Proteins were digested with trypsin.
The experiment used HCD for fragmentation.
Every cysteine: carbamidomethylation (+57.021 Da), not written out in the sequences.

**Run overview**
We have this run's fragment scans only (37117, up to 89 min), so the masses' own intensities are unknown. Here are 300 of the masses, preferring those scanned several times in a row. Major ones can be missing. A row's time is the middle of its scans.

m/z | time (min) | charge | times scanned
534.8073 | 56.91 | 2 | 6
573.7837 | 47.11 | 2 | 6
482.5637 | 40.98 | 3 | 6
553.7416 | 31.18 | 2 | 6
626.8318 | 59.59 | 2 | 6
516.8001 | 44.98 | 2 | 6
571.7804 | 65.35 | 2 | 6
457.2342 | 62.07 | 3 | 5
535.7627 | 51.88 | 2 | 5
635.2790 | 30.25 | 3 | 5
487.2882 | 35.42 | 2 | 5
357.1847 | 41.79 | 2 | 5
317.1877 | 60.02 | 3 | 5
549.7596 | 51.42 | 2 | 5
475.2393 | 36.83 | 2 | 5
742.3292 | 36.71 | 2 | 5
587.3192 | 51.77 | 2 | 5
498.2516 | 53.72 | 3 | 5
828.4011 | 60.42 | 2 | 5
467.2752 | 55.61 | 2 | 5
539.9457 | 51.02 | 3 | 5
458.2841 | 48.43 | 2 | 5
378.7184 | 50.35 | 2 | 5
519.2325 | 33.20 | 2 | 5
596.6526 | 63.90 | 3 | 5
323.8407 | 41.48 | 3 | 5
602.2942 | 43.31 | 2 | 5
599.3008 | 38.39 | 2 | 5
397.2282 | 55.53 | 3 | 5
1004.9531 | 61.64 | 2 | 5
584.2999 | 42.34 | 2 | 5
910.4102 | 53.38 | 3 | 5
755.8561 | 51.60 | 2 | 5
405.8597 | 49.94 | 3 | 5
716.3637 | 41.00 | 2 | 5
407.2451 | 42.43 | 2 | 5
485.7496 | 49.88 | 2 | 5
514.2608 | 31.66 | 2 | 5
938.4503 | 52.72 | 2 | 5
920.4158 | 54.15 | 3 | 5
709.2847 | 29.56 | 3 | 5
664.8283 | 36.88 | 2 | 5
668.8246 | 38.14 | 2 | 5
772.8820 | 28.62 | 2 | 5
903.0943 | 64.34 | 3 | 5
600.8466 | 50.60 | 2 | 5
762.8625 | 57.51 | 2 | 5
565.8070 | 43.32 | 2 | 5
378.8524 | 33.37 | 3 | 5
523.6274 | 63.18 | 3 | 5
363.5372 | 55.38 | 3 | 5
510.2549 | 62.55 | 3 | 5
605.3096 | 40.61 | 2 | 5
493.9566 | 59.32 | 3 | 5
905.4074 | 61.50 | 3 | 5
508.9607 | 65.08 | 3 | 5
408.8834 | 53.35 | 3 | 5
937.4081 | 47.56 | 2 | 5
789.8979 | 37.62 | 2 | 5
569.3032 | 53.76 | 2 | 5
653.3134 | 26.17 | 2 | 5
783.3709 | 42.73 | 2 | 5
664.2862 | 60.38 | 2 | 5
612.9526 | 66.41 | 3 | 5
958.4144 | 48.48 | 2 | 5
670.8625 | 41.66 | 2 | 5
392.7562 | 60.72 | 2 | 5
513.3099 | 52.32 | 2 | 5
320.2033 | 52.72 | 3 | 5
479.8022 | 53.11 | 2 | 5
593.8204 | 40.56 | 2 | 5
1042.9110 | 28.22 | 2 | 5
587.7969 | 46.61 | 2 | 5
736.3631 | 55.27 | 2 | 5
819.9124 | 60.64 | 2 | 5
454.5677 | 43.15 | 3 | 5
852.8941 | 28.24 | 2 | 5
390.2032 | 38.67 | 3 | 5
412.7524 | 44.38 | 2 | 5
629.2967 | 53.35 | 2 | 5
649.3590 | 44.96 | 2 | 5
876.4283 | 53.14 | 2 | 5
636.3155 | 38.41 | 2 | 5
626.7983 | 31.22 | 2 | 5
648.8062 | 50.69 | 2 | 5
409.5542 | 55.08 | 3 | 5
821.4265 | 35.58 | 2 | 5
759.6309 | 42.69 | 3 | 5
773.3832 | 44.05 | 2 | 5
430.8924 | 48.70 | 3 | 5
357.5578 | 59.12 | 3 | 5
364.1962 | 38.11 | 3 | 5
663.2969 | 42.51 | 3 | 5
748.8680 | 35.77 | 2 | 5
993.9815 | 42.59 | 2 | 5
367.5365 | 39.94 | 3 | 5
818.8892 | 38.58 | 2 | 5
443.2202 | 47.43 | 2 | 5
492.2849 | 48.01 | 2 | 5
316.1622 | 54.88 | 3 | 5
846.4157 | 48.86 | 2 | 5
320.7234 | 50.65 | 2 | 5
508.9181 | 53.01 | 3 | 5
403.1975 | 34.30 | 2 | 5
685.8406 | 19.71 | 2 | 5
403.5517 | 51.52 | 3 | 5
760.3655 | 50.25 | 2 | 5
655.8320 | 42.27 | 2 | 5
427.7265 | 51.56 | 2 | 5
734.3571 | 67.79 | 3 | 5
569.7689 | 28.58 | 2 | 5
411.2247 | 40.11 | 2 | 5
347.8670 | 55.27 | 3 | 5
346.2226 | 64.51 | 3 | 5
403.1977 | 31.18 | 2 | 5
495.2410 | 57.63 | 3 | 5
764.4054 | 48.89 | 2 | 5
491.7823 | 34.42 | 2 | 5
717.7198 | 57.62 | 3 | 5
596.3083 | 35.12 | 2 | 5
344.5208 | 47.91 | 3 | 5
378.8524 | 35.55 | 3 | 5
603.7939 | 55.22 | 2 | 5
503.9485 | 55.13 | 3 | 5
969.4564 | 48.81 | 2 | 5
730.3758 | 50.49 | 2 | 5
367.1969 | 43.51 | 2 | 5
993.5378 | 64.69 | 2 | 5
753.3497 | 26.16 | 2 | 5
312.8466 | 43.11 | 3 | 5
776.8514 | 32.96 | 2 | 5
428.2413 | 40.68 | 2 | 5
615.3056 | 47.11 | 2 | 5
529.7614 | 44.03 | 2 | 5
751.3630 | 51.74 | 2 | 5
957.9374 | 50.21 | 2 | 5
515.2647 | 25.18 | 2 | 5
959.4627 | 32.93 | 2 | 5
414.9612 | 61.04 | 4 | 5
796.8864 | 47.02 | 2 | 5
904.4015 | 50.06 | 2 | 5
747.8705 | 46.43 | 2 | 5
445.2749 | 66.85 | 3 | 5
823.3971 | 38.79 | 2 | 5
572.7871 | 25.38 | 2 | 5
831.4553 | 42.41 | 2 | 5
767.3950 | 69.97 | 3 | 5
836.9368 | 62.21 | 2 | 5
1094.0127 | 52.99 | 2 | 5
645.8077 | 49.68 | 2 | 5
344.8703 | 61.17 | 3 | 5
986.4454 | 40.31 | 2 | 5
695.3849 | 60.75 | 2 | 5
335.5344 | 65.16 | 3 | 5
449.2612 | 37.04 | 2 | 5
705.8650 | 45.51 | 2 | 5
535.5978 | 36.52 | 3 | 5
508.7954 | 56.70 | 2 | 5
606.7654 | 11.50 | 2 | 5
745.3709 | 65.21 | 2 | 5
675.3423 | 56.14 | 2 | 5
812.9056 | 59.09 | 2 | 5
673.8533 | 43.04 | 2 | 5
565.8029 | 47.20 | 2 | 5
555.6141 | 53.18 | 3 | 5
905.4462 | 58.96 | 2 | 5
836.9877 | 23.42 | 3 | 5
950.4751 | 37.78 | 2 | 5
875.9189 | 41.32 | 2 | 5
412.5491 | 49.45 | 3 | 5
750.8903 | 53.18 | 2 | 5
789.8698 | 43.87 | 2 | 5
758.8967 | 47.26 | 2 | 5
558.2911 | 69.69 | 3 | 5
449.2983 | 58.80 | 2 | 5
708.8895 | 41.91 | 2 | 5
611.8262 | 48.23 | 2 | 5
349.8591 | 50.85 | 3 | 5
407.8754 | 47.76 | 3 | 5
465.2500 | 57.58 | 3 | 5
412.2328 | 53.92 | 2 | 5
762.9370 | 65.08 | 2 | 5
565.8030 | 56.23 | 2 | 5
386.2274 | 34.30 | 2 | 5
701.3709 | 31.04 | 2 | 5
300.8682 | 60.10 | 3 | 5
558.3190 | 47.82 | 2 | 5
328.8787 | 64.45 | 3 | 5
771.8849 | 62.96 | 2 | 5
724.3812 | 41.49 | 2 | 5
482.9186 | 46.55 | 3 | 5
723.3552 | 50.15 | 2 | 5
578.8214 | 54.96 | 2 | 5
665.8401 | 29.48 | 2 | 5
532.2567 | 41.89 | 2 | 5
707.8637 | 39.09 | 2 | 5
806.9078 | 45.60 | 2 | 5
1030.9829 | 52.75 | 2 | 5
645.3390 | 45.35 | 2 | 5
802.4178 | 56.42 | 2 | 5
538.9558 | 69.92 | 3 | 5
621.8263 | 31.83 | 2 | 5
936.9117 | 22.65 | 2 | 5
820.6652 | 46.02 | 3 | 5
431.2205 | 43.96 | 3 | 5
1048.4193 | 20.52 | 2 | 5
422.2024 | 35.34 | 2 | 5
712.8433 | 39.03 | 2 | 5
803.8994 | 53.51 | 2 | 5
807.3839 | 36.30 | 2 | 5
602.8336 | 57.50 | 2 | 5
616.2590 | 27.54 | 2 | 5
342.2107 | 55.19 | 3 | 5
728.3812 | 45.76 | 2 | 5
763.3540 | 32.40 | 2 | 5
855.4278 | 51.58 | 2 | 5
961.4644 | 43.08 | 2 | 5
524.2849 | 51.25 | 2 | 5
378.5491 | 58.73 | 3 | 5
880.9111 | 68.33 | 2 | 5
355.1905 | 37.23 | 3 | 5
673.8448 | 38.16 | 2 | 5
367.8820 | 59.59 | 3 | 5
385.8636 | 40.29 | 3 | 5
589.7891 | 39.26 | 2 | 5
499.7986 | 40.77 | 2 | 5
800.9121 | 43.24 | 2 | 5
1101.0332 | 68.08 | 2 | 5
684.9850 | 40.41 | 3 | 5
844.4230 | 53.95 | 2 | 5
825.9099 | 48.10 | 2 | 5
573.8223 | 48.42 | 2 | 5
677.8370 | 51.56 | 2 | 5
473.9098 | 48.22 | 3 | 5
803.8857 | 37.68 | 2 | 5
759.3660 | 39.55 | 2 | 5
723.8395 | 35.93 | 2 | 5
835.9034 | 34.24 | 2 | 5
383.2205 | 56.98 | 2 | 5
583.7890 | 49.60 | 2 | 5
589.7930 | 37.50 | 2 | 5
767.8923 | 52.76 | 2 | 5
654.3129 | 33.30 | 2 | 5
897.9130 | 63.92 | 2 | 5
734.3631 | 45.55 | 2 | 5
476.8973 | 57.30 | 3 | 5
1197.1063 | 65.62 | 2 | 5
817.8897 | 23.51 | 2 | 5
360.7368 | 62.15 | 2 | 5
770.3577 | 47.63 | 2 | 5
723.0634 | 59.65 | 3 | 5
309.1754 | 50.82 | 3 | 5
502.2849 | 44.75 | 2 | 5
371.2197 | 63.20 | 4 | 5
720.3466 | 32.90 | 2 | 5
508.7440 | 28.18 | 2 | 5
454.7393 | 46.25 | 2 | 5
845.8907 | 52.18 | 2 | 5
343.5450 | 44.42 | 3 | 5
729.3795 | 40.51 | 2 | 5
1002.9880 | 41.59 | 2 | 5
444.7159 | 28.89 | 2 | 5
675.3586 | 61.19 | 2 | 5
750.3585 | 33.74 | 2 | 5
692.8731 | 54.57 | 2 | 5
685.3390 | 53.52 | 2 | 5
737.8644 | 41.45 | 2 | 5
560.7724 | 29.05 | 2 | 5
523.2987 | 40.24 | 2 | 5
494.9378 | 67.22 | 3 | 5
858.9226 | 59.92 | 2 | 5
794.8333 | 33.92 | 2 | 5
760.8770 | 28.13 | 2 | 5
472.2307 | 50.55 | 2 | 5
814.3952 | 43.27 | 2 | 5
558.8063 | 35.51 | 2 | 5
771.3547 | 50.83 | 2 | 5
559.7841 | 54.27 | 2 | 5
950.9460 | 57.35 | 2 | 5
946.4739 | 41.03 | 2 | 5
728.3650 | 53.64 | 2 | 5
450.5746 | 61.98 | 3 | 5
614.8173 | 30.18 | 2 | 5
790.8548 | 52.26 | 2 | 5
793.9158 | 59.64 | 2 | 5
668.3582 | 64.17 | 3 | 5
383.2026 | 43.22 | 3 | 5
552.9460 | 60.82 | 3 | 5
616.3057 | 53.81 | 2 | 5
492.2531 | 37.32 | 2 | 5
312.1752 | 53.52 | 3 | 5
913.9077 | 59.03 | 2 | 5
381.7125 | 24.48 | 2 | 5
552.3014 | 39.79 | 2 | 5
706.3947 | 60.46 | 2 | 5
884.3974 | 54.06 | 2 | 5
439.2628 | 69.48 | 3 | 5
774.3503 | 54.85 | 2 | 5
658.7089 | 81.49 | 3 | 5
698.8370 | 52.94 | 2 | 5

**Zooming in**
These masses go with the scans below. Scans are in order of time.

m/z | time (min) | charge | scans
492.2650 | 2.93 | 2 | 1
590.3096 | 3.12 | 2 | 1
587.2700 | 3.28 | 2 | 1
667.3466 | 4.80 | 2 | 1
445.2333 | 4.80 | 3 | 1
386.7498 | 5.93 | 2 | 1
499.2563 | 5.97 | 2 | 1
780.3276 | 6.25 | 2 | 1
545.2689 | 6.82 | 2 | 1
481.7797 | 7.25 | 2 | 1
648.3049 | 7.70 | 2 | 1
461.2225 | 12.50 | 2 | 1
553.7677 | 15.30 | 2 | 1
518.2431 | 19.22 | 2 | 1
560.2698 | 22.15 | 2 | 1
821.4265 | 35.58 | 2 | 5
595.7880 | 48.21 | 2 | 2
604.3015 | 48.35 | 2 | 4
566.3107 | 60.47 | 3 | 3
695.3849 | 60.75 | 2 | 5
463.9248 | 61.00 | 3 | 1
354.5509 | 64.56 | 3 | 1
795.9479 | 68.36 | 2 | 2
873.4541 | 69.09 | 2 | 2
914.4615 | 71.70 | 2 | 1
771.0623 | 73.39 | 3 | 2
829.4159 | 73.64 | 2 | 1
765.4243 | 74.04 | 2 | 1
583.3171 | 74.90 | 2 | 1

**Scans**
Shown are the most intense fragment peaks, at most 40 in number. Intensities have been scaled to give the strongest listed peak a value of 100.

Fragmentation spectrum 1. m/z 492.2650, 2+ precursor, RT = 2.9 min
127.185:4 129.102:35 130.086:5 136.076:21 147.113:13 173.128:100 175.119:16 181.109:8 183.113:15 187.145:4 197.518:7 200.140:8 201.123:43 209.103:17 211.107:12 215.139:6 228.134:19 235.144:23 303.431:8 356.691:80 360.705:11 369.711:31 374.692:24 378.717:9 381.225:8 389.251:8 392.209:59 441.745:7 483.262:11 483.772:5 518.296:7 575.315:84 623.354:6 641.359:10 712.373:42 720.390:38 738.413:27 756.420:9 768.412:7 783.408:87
Call: TVAHGETLR
ID confidence: very high, 99%
Fragment ions: 173.128 a2, 175.119 y1, 181.109 int AH-CO, 183.113 b2-H2O, 187.145 int TL-CO, 201.123 b2, 209.103 int AH, 215.139 int TL, 356.691 y6++, 389.251 y3, 392.209 y7++, 441.745 y8++, 483.262 p-H2O++, 518.296 y4, 575.315 y5, 712.373 y6, 783.408 y7

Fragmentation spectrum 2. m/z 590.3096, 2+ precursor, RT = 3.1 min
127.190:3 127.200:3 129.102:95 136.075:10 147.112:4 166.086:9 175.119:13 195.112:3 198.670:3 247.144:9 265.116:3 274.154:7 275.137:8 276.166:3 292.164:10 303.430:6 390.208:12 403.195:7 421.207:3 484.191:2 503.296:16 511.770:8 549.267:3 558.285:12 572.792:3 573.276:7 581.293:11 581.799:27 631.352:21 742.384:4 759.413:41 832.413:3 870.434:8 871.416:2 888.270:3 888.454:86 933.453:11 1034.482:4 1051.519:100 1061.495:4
Call: KYEQQINTR
ID confidence: very high, 99%
Fragment ions: 136.075 imm. Y, 175.119 y1, 274.154 b2-H2O, 275.137 b4++, 276.166 y2, 292.164 b2, 390.208 y3, 403.195 b3-H2O, 421.207 b3, 503.296 y4, 549.267 b4, 581.799 p-NH3++, 631.352 y5, 742.384 y6-NH3, 759.413 y6, 870.434 y7-H2O, 871.416 y7-NH3, 888.454 y7, 1034.482 y8-NH3, 1051.519 y8

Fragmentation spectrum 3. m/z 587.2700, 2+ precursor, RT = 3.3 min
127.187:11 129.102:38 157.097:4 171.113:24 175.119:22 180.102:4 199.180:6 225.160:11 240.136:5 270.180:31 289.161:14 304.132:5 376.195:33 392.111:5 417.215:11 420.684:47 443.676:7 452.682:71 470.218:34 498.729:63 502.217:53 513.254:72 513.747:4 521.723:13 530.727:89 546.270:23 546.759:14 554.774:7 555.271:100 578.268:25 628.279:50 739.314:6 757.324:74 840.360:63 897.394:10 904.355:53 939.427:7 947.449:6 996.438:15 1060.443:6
Call: LGVM[Oxidation]EDHSNR
ID confidence: very high, 99%
Fragment ions: 129.102 int GV-CO, 157.097 int GV, 171.113 b2, 175.119 y1, 270.180 b3, 289.161 y2, 304.132 int GVM[Oxidation], 376.195 y3, 392.111 int M[Oxidation]ED, 417.215 b4, 420.684 y7-CH4SO++, 443.676 y7-H2O++, 452.682 y7++, 470.218 y8-CH4SO++, 498.729 y9-CH4SO++, 502.217 y8++, 513.254 y4, 521.723 y9-H2O++, 530.727 y9++, 555.271 p-CH4SO++, 578.268 p-H2O++, 628.279 y5, 739.314 y6-H2O, 757.324 y6, 840.360 y7-CH4SO, 904.355 y7, 939.427 y8-CH4SO, 1060.443 y9

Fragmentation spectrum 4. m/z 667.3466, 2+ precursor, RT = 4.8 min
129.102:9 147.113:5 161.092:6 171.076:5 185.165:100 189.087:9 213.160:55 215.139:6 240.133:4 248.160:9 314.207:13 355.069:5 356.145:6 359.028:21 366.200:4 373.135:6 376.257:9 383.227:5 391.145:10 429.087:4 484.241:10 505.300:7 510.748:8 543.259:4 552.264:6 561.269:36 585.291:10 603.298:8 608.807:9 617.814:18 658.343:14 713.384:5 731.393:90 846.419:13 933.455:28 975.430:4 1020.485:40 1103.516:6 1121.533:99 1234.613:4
Call: VLTSSDPEEKTK
ID confidence: very high, 99%
Fragment ions: 129.102 y1-H2O, 147.113 y1, 161.092 int TS-CO, 171.076 int TS-H2O, 185.165 a2, 189.087 int TS, 213.160 b2, 215.139 int LT, 248.160 y2, 314.207 b3, 356.145 int PEE, 366.200 y6++, 376.257 y3, 383.227 b4-H2O, 391.145 int TSSD, 484.241 int PEEK, 505.300 y4, 510.748 y9++, 552.264 y10-H2O++, 561.269 y10++, 585.291 b6-H2O, 603.298 b6, 608.807 y11-H2O++, 617.814 y11++, 658.343 p-H2O++, 713.384 y6-H2O, 731.393 y6, 846.419 y7, 933.455 y8, 1020.485 y9, 1103.516 y10-H2O, 1121.533 y10, 1234.613 y11

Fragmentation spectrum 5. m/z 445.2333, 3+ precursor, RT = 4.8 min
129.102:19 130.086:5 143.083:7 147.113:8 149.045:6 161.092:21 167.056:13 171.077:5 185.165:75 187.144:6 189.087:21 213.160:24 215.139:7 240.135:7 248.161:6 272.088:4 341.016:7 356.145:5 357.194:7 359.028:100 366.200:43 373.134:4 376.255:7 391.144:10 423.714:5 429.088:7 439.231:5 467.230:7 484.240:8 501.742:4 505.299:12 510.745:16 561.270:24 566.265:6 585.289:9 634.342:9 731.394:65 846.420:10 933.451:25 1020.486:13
The same neutral mass as scan 4, in a different charge state and at about the same time. The peaks in common include that scan's y4, y6, y6++, y7, y8, y9, y9++ and y10++.
Call: VLTSSDPEEKTK
ID confidence: very high, 99%
Fragment ions: 129.102 y1-H2O, 130.086 y1-NH3, 147.113 y1, 161.092 int TS-CO, 171.077 int TS-H2O, 185.165 a2, 187.144 int LT-CO, 189.087 int TS, 213.160 b2, 215.139 int LT, 248.161 y2, 356.145 int PEE, 357.194 y6-H2O++, 366.200 y6++, 376.255 y3, 391.144 int TSSD, 423.714 y7++, 439.231 p-H2O+++, 467.230 y8++, 484.240 int PEEK, 501.742 y9-H2O++, 505.299 y4, 510.745 y9++, 561.270 y10++, 585.289 b6-H2O, 634.342 y5, 731.394 y6, 846.420 y7, 933.451 y8, 1020.486 y9

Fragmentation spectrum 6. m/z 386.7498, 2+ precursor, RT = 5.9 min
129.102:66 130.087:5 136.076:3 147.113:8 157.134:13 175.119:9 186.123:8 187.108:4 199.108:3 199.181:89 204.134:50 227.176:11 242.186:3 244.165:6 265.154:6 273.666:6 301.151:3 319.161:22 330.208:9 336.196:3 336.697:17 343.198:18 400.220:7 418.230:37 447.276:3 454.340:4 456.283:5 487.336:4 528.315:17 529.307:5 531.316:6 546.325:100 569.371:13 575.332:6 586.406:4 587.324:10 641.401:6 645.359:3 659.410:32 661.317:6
Call: LIKVDGK
ID confidence: high, 90%
Fragment ions: 129.102 y1-H2O, 130.087 y1-NH3, 147.113 y1, 186.123 y2-H2O, 187.108 y2-NH3, 199.181 a2, 204.134 y2, 227.176 b2, 242.186 int IK, 265.154 y5-NH3++, 273.666 y5++, 301.151 y3-H2O, 319.161 y3, 330.208 y6++, 343.198 int KVD, 400.220 y4-H2O, 418.230 y4, 454.340 b4, 456.283 int IKVD, 528.315 y5-H2O, 546.325 y5, 569.371 b5, 641.401 y6-H2O, 659.410 y6

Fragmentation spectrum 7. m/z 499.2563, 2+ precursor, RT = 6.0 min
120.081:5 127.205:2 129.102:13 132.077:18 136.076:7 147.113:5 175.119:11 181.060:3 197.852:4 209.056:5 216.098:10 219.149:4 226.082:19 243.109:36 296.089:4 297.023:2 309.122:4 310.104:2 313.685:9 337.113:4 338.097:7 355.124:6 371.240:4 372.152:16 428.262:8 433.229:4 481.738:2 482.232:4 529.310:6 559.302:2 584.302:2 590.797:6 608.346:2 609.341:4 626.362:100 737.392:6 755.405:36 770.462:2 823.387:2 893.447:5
Call: NQEPTGPVR
ID confidence: very high, 99%
Fragment ions: 175.119 y1, 226.082 b2-NH3, 243.109 b2, 313.685 y6++, 355.124 b3-NH3, 371.240 y3, 372.152 b3, 428.262 y4, 433.229 y8-H2O++, 529.310 y5, 608.346 y6-H2O, 609.341 y6-NH3, 626.362 y6, 737.392 y7-H2O, 755.405 y7, 823.387 b8

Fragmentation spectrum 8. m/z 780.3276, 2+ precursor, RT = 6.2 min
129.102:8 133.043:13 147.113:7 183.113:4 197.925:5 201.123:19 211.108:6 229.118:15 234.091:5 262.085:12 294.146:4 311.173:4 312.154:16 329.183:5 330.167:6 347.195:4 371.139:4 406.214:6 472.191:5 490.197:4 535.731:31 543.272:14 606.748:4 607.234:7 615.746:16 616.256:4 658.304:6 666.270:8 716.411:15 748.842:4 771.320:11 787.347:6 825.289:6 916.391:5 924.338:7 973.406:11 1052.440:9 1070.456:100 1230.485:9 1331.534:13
Call: EVTCPGEEDHCVK
ID confidence: very high, 99%
Fragment ions: 129.102 y1-H2O, 133.043 imm. C(cam), 147.113 y1, 201.123 a2, 211.108 b2-H2O, 229.118 b2, 234.091 int TC-CO, 262.085 int TC, 312.154 b3-H2O, 330.167 b3, 406.214 y3, 472.191 b4-H2O, 490.197 b4, 535.731 y9++, 543.272 y4, 606.748 y10-H2O++, 607.234 y10-NH3++, 615.746 y10++, 658.304 y5, 666.270 y11++, 771.320 p-H2O++, 787.347 y6, 916.391 y7, 973.406 y8, 1052.440 y9-H2O, 1070.456 y9, 1230.485 y10, 1331.534 y11

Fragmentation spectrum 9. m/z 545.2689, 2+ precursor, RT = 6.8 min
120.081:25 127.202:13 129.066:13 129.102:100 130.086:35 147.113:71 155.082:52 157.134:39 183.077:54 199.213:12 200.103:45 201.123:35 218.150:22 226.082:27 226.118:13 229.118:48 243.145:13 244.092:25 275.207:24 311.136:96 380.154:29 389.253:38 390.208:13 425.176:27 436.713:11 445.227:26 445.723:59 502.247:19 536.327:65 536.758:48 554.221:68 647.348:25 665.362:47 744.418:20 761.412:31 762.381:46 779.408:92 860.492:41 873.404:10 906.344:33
Call: [Gln->pyro-Glu]-QAQNEFNKK
ID confidence: very high, 99%
Fragment ions: 120.081 imm. F, 129.102 y1-H2O, 130.086 y1-NH3, 147.113 y1, 155.082 a2, 183.077 b2, 200.103 int AQ, 226.082 int NE-H2O, 243.145 int NK, 244.092 int NE, 275.207 y2, 311.136 b3, 389.253 y3, 390.208 y6++, 425.176 b4, 445.227 y7-H2O++, 445.723 y7-NH3++, 536.327 y4, 536.758 p-NH3++, 554.221 b5, 647.348 y5-H2O, 665.362 y5, 762.381 y6-NH3, 779.408 y6

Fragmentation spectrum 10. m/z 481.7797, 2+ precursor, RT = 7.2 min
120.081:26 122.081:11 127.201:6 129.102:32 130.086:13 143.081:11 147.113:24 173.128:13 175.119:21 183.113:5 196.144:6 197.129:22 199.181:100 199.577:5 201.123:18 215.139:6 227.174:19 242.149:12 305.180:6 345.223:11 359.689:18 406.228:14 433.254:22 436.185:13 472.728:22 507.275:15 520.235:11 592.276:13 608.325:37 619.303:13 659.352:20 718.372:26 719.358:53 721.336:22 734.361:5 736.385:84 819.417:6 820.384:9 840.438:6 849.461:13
Call: LIQTTTGTK
ID confidence: very high, 99%
Fragment ions: 129.102 y1-H2O, 130.086 y1-NH3, 147.113 y1, 199.181 a2, 227.174 b2, 242.149 int IQ, 305.180 y3, 359.689 y7-H2O++, 406.228 y4, 507.275 y5, 608.325 y6, 718.372 y7-H2O, 719.358 y7-NH3, 736.385 y7, 849.461 y8

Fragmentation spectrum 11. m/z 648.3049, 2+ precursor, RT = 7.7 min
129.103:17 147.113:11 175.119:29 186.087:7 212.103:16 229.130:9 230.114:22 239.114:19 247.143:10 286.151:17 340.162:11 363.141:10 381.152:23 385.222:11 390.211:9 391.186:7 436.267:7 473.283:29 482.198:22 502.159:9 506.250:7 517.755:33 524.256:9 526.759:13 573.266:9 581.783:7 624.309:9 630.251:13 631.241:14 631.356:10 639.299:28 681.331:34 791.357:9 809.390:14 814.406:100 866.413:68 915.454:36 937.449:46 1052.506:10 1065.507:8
Call: DQHTPEDIGQR
ID confidence: very high, 99%
Fragment ions: 175.119 y1, 186.087 int GQ, 239.114 int HT, 286.151 y2-NH3, 363.141 b3-H2O, 381.152 b3, 473.283 y4, 482.198 b4, 517.755 y9-H2O++, 526.759 y9++, 581.783 y10-H2O++, 639.299 p-H2O++, 814.406 y7, 915.454 y8, 1052.506 y9

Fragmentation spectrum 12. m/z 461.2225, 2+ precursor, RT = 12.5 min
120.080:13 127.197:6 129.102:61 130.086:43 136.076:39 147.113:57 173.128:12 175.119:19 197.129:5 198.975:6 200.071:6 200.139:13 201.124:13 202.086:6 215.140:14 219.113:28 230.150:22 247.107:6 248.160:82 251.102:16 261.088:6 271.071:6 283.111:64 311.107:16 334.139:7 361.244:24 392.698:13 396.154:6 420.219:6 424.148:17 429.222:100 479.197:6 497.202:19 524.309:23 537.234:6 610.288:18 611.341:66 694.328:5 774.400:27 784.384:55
Call: M[Oxidation]YSYITK
ID confidence: very high, 99%
Fragment ions: 129.102 y1-H2O, 130.086 y1-NH3, 136.076 imm. Y, 147.113 y1, 197.129 int IT-H2O, 215.140 int IT, 230.150 y2-H2O, 247.107 b2-CH4SO, 248.160 y2, 251.102 int YS, 283.111 a2, 311.107 b2, 334.139 b3-CH4SO, 361.244 y3, 429.222 p-CH4SO++, 497.202 b4-CH4SO, 524.309 y4, 610.288 b5-CH4SO, 611.341 y5, 774.400 y6

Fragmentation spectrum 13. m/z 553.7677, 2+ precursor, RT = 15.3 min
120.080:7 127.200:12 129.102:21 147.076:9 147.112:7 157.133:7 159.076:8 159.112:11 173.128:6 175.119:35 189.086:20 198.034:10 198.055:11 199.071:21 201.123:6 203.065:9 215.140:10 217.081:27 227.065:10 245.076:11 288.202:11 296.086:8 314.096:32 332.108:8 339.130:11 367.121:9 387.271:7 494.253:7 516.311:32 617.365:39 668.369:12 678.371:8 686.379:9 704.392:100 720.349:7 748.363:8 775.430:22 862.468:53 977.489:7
Call: EDSASTEVLR
ID confidence: very high, 99%
Fragment ions: 159.076 int SA, 175.119 y1, 189.086 int ST, 203.065 int DS, 217.081 a2, 227.065 b2-H2O, 245.076 b2, 288.202 y2, 314.096 b3-H2O, 332.108 b3, 387.271 y3, 516.311 y4, 617.365 y5, 686.379 y6-H2O, 704.392 y6, 775.430 y7, 862.468 y8, 977.489 y9

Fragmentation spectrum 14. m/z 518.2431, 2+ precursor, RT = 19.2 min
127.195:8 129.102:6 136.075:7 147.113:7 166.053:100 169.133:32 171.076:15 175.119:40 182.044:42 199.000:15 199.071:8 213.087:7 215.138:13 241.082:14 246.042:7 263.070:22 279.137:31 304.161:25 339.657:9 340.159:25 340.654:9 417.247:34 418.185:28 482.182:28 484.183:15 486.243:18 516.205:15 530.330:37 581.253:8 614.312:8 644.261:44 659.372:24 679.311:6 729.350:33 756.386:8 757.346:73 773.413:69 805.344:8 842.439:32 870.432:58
Call: DM[Oxidation]NELIER
ID confidence: very high, 99%
Fragment ions: 175.119 y1, 199.071 b2-CH4SO, 263.070 b2, 304.161 y2, 417.247 y3, 486.243 p-CH4SO++, 530.330 y4, 659.372 y5, 756.386 y6-NH3, 773.413 y6

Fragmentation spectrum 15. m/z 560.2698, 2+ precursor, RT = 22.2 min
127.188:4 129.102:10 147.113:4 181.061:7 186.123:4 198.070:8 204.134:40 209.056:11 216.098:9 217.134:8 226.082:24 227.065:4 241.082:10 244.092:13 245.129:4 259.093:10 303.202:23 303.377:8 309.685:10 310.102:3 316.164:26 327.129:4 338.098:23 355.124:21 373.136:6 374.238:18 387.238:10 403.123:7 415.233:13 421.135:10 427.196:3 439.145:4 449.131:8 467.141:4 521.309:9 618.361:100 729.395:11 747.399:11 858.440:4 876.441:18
Call: ENEEPFAVGK
ID confidence: very high, 99%
Fragment ions: 129.102 y1-H2O, 147.113 y1, 186.123 y2-H2O, 204.134 y2, 216.098 a2, 217.134 int PF-CO, 226.082 b2-H2O, 227.065 b2-NH3, 241.082 int EE-H2O, 244.092 b2, 245.129 int PF, 259.093 int EE, 303.202 y3, 309.685 y6++, 316.164 int PFA, 355.124 b3-H2O, 373.136 b3, 374.238 y4, 415.233 int PFAV, 521.309 y5, 618.361 y6, 729.395 y7-H2O, 747.399 y7, 858.440 y8-H2O, 876.441 y8

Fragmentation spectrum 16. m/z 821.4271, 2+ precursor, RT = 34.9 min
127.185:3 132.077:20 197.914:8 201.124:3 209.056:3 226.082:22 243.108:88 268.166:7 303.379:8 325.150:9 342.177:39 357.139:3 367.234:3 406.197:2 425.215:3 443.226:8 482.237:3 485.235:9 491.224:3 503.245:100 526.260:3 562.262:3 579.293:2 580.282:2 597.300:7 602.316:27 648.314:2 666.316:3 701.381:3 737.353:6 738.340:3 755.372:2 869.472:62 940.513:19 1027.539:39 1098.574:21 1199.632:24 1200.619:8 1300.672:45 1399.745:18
Call: NQVTTASAPAVVPSGDK
ID confidence: very high, 99%
Fragment ions: 201.124 int VT, 226.082 b2-NH3, 243.108 b2, 268.166 int PAV, 325.150 b3-NH3, 342.177 b3, 357.139 int PSGD, 367.234 int PAVV, 406.197 y4, 425.215 b4-H2O, 443.226 b4, 485.235 y5-H2O, 503.245 y5, 526.260 b5-H2O, 597.300 b6-H2O, 602.316 y6, 701.381 y7, 755.372 b8-H2O, 869.472 y9, 940.513 y10, 1027.539 y11, 1098.574 y12, 1199.632 y13, 1300.672 y14, 1399.745 y15

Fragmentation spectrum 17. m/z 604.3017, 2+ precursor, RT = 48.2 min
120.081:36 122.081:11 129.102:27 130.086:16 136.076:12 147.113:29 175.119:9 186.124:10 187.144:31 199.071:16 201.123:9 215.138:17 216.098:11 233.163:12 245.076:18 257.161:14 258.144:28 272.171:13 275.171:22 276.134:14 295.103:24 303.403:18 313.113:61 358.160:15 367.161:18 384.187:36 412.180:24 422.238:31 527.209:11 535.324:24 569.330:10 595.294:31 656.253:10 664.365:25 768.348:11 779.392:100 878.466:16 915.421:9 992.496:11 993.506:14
Call: QSNVDELFQK
ID confidence: very high, 99%
Fragment ions: 120.081 imm. F, 129.102 y1-H2O, 130.086 y1-NH3, 147.113 y1, 199.071 b2-NH3, 216.098 b2, 245.076 int DE, 257.161 y2-H2O, 258.144 y2-NH3, 275.171 y2, 276.134 int FQ, 313.113 b3-NH3, 358.160 int DEL, 412.180 b4-NH3, 422.238 y3, 527.209 b5-NH3, 535.324 y4, 595.294 p-H2O++, 656.253 b6-NH3, 664.365 y5, 768.348 b7-H2O, 779.392 y6, 878.466 y7, 915.421 b8-H2O, 992.496 y8, 993.506 y8 isotope

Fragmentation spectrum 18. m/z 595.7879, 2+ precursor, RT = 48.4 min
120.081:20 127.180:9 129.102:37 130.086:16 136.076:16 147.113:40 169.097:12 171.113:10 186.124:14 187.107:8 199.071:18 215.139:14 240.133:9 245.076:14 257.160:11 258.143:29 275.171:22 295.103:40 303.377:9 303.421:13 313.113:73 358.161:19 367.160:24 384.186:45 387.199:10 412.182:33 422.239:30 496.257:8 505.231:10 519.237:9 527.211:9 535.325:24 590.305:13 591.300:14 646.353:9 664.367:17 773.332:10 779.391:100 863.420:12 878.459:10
Against scan 17, this peptide measures about 17.03 Da lighter. The peaks in common include scan 17's y1, y2, y3, y4, y5, y6 and y7. Moved by the same mass: scan 17's b2 to 199.071.
Call: [Gln->pyro-Glu]-QSNVDELFQK
ID confidence: very high, 99%
Fragment ions: 120.081 imm. F, 129.102 y1-H2O, 130.086 y1-NH3, 147.113 y1, 199.071 b2, 245.076 int DE, 257.160 y2-H2O, 258.143 y2-NH3, 275.171 y2, 295.103 b3-H2O, 313.113 b3, 358.161 int DEL, 384.186 a4, 412.182 b4, 422.239 y3, 505.231 int DELF, 527.211 b5, 535.325 y4, 646.353 y5-H2O, 664.367 y5, 779.391 y6, 878.459 y7

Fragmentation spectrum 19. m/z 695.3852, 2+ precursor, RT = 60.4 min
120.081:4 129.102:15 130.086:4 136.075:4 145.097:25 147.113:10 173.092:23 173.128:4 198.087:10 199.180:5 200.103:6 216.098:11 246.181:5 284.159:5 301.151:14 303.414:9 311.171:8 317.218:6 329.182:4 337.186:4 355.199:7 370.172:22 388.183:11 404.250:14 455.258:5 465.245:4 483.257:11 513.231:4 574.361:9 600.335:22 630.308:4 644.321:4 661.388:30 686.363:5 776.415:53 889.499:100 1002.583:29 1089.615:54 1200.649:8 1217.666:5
Call: TAQSIIDSGLSAVK
ID confidence: very high, 99%
Fragment ions: 129.102 y1-H2O, 130.086 y1-NH3, 145.097 a2, 147.113 y1, 173.092 b2, 198.087 int QS-H2O, 200.103 int AQ, 216.098 int QS, 246.181 y2, 301.151 b3, 311.171 int QSI-H2O, 317.218 y3, 329.182 int QSI, 370.172 b4-H2O, 388.183 b4, 404.250 y4, 483.257 b5-H2O, 574.361 y6, 600.335 y12-H2O++, 661.388 y7, 776.415 y8, 889.499 y9, 1002.583 y10, 1089.615 y11, 1200.649 y12-NH3, 1217.666 y12

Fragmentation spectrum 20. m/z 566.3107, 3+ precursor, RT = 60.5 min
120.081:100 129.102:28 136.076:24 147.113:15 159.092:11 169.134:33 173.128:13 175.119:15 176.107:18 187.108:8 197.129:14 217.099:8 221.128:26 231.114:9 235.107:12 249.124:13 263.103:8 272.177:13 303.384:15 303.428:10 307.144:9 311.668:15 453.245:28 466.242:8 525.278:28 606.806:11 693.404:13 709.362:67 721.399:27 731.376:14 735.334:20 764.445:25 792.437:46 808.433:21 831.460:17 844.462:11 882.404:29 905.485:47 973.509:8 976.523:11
Call: ARPAEPVAPVGSVYQR
ID confidence: very high, 99%
Fragment ions: 136.076 imm. Y, 175.119 y1, 311.668 b6++, 453.245 y8++, 466.242 y3, 525.278 b5, 693.404 a7, 709.362 y6, 721.399 b7, 764.445 a8, 792.437 b8, 808.433 y7, 905.485 y8, 976.523 y9

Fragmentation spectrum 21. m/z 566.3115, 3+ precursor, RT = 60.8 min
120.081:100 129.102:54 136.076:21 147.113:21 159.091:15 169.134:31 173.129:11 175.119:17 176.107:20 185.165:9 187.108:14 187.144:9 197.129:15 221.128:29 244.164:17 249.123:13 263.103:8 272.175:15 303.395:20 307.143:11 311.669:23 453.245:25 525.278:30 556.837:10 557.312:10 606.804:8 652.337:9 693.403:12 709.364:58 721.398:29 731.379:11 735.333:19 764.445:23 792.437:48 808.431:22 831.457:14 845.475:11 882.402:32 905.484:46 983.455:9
The same precursor as scan 20 and at about the same time. Shared peaks include scan 20's b6++, b7, b8, y1, y6, y7, y8 and y8++.
Call: ARPAEPVAPVGSVYQR
ID confidence: very high, 99%
Fragment ions: 136.076 imm. Y, 175.119 y1, 311.669 b6++, 453.245 y8++, 525.278 b5, 652.337 y5, 693.403 a7, 709.364 y6, 721.398 b7, 764.445 a8, 792.437 b8, 808.431 y7, 905.484 y8

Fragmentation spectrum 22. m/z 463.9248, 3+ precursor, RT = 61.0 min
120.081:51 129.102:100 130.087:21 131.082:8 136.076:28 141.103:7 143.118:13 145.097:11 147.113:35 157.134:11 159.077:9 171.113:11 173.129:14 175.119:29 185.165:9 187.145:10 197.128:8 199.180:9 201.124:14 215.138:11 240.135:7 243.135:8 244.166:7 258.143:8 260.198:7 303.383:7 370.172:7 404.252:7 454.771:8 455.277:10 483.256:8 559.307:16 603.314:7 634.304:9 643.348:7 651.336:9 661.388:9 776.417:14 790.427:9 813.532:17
Same neutral mass as scan 19, in a different charge state. Recurring here: that scan's y1, y4, y7 and y8.
Call: TAQSIIDSGLSAVK
ID confidence: high, 90%
Fragment ions: 129.102 y1-H2O, 130.087 y1-NH3, 145.097 a2, 147.113 y1, 370.172 b4-H2O, 404.252 y4, 483.256 b5-H2O, 661.388 y7, 776.417 y8

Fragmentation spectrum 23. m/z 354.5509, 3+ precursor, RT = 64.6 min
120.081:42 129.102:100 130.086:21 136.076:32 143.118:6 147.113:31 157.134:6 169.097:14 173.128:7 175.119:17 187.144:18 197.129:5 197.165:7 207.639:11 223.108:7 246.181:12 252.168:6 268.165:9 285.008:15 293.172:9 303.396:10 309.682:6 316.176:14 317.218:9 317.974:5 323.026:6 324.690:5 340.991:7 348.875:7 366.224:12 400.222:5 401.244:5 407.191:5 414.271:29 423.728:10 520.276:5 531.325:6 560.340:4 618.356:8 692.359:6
Call: KIKYDPAVK
ID confidence: very high, 99%
Fragment ions: 129.102 y1-H2O, 130.086 y1-NH3, 136.076 imm. Y, 147.113 y1, 207.639 y4++, 246.181 y2, 268.165 int PAV, 316.176 b5-NH3++, 317.218 y3, 324.690 b5++, 348.875 p-NH3+++, 400.222 b7-NH3++, 407.191 int KYD, 414.271 y4, 520.276 int IKYD, 531.325 p++, 692.359 y6

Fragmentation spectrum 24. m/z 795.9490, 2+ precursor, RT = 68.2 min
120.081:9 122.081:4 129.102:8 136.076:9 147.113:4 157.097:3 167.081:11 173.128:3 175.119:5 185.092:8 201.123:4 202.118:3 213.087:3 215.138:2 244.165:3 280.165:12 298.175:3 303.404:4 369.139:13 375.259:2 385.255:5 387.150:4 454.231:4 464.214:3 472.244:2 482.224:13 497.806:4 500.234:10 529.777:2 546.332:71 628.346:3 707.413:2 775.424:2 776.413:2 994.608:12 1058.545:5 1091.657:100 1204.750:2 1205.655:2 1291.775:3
Call: SDPSLPPSLQALPIR
ID confidence: high, 90%
Fragment ions: 157.097 int PS-CO, 167.081 int PS-H2O, 173.128 int SL-CO, 175.119 y1, 185.092 int PS, 201.123 int SL, 213.087 int DP, 280.165 int PSL-H2O, 298.175 int PSL, 369.139 b4-H2O, 385.255 y3, 387.150 b4, 472.244 a5, 482.224 b5-H2O, 497.806 y9++, 500.234 b5, 546.332 y10++, 994.608 y9, 1091.657 y10, 1204.750 y11, 1291.775 y12

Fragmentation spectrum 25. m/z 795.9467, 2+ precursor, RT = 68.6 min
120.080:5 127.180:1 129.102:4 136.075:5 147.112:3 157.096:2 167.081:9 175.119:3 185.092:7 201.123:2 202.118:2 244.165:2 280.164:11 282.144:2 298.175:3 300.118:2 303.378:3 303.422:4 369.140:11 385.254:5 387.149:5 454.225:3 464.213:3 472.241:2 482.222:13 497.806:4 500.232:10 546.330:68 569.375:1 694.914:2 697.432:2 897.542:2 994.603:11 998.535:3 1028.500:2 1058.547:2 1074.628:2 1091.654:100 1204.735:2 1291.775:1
The same precursor as scan 24 and at about the same time. Recurring here: that scan's y1, y3, y9, y9++, y10, y10++, y11 and y12.
Call: SDPSLPPSLQALPIR
ID confidence: very high, 99%
Fragment ions: 157.096 int PS-CO, 167.081 int PS-H2O, 175.119 y1, 185.092 int PS, 201.123 int SL, 280.164 int PSL-H2O, 282.144 int PPS, 298.175 int PSL, 300.118 b3, 369.140 b4-H2O, 385.254 y3, 387.149 b4, 472.241 a5, 482.222 b5-H2O, 497.806 y9++, 500.232 b5, 546.330 y10++, 569.375 y5, 694.914 y13++, 697.432 y6, 897.542 y8, 994.603 y9, 1074.628 y10-NH3, 1091.654 y10, 1204.735 y11, 1291.775 y12

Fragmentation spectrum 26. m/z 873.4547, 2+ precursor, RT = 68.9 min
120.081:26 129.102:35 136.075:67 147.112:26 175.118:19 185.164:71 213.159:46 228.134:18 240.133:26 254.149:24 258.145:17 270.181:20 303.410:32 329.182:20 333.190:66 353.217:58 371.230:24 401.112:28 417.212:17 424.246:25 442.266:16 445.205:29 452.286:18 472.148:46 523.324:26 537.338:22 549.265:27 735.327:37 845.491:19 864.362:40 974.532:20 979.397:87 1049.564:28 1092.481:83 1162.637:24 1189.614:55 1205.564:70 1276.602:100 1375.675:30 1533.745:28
Call: VLGTVALIDEGETDWK
ID confidence: very high, 99%
Fragment ions: 129.102 y1-H2O, 147.112 y1, 185.164 a2, 213.159 b2, 240.133 int GTV-H2O, 258.145 int GTV, 270.181 b3, 329.182 int GTVA, 333.190 y2, 353.217 b4-H2O, 371.230 b4, 452.286 b5-H2O, 523.324 b6-H2O, 549.265 y4, 735.327 y6, 979.397 y8, 1092.481 y9, 1205.564 y10, 1276.602 y11, 1375.675 y12, 1533.745 y14

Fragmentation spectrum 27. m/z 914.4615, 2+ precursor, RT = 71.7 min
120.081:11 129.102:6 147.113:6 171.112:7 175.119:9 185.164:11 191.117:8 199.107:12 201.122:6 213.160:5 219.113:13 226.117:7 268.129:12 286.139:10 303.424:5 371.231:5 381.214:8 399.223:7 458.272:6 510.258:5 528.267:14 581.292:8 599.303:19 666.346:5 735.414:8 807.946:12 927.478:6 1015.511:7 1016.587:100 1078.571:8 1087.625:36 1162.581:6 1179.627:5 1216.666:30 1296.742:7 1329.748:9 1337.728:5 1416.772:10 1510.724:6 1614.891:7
Call: AFVDDTTGELLDQLYK
ID confidence: high, 90%
Fragment ions: 120.081 imm. F, 129.102 y1-H2O, 147.113 y1, 191.117 a2, 219.113 b2, 666.346 y5, 1078.571 y9, 1179.627 y10, 1510.724 y13

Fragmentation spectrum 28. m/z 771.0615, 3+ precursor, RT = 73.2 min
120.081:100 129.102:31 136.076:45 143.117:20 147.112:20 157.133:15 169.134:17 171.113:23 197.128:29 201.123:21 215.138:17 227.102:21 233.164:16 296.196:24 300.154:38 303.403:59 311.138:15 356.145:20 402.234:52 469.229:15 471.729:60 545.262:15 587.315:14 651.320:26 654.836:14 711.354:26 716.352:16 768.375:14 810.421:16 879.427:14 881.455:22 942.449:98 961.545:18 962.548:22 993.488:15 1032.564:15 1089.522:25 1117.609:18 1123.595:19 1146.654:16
Call: VAEIPEELLEVFPEEGQPGTK
ID confidence: very high, 99%
Fragment ions: 120.081 imm. F, 129.102 y1-H2O, 143.117 a2, 147.112 y1, 171.113 b2, 227.102 int PE, 300.154 b3, 356.145 int PEE, 402.234 y4, 469.229 int EIPE, 471.729 y9++, 545.262 y10++, 587.315 y6, 711.354 int PEELLE, 716.352 y7, 768.375 b7, 881.455 b8, 942.449 y9, 1089.522 y10, 1123.595 b10

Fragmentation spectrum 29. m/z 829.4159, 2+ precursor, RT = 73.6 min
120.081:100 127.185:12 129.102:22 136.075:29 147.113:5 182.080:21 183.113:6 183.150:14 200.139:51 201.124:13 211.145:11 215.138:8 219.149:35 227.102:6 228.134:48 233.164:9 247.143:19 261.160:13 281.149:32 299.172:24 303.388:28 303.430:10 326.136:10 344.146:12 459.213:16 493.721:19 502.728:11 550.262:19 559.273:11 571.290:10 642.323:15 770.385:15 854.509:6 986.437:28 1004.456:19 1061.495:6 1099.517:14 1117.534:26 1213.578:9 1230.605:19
Call: NIASGGAAGAM[Oxidation]SLLFVY
ID confidence: very high, 99%
Fragment ions: 120.081 imm. F, 136.075 imm. Y, 182.080 y1, 183.113 int SL-H2O, 200.139 a2, 201.124 int SL, 219.149 int FV-CO, 228.134 b2, 233.164 int LF-CO, 247.143 int FV, 261.160 int LF, 281.149 y2, 299.172 b3, 571.290 b7, 642.323 b8, 770.385 b10, 986.437 b12-H2O, 1004.456 b12, 1099.517 b13-H2O, 1117.534 b13, 1213.578 b14-NH3, 1230.605 b14

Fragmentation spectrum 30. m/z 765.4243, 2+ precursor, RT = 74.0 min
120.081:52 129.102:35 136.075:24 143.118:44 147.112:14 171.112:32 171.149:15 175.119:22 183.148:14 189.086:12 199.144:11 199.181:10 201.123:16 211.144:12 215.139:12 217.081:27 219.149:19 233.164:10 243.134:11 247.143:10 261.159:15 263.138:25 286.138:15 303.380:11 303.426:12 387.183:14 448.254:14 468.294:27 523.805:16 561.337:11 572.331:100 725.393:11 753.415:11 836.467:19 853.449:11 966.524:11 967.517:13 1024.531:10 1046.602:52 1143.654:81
Call: GIDTPPIFQLGPFK
ID confidence: very high, 99%
Fragment ions: 120.081 imm. F, 129.102 y1-H2O, 143.118 a2, 147.112 y1, 171.112 b2, 183.148 int PI-CO, 189.086 int DT-CO, 211.144 int PI, 217.081 int DT, 233.164 int IF-CO, 261.159 int IF, 286.138 b3, 387.183 b4, 448.254 y4, 523.805 y9++, 561.337 y5, 572.331 y10++, 836.467 y7, 1046.602 y9, 1143.654 y10

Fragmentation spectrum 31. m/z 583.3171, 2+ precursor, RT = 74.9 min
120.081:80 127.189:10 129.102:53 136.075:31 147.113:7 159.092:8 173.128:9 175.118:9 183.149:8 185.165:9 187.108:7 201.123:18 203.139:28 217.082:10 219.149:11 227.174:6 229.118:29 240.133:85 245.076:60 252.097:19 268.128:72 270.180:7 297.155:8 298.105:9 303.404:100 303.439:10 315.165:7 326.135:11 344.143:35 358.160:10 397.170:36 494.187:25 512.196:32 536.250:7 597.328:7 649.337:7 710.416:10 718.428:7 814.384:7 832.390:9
Call: none found

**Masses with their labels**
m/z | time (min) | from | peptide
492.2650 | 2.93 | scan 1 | TVAHGETLR
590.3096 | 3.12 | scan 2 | KYEQQINTR
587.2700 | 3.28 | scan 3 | LGVM[Oxidation]EDHSNR
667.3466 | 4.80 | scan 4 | VLTSSDPEEKTK
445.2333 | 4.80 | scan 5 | VLTSSDPEEKTK
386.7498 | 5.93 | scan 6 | LIKVDGK
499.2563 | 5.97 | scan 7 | NQEPTGPVR
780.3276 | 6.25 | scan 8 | EVTCPGEEDHCVK
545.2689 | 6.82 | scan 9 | [Gln->pyro-Glu]-QAQNEFNKK
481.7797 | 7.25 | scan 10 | LIQTTTGTK
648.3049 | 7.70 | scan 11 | DQHTPEDIGQR
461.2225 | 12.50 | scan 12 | M[Oxidation]YSYITK
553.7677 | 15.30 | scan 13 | EDSASTEVLR
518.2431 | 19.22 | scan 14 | DM[Oxidation]NELIER
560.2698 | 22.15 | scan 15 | ENEEPFAVGK
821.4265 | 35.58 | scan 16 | NQVTTASAPAVVPSGDK
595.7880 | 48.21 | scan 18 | [Gln->pyro-Glu]-QSNVDELFQK
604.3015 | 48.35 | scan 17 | QSNVDELFQK
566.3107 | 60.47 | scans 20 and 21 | ARPAEPVAPVGSVYQR
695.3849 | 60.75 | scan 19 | TAQSIIDSGLSAVK
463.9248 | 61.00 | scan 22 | TAQSIIDSGLSAVK
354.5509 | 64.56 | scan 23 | KIKYDPAVK
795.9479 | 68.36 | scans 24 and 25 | SDPSLPPSLQALPIR
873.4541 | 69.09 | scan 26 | VLGTVALIDEGETDWK
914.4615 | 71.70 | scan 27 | AFVDDTTGELLDQLYK
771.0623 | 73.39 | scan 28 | VAEIPEELLEVFPEEGQPGTK
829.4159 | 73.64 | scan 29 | NIASGGAAGAM[Oxidation]SLLFVY
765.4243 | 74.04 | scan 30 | GIDTPPIFQLGPFK
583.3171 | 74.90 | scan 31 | unassigned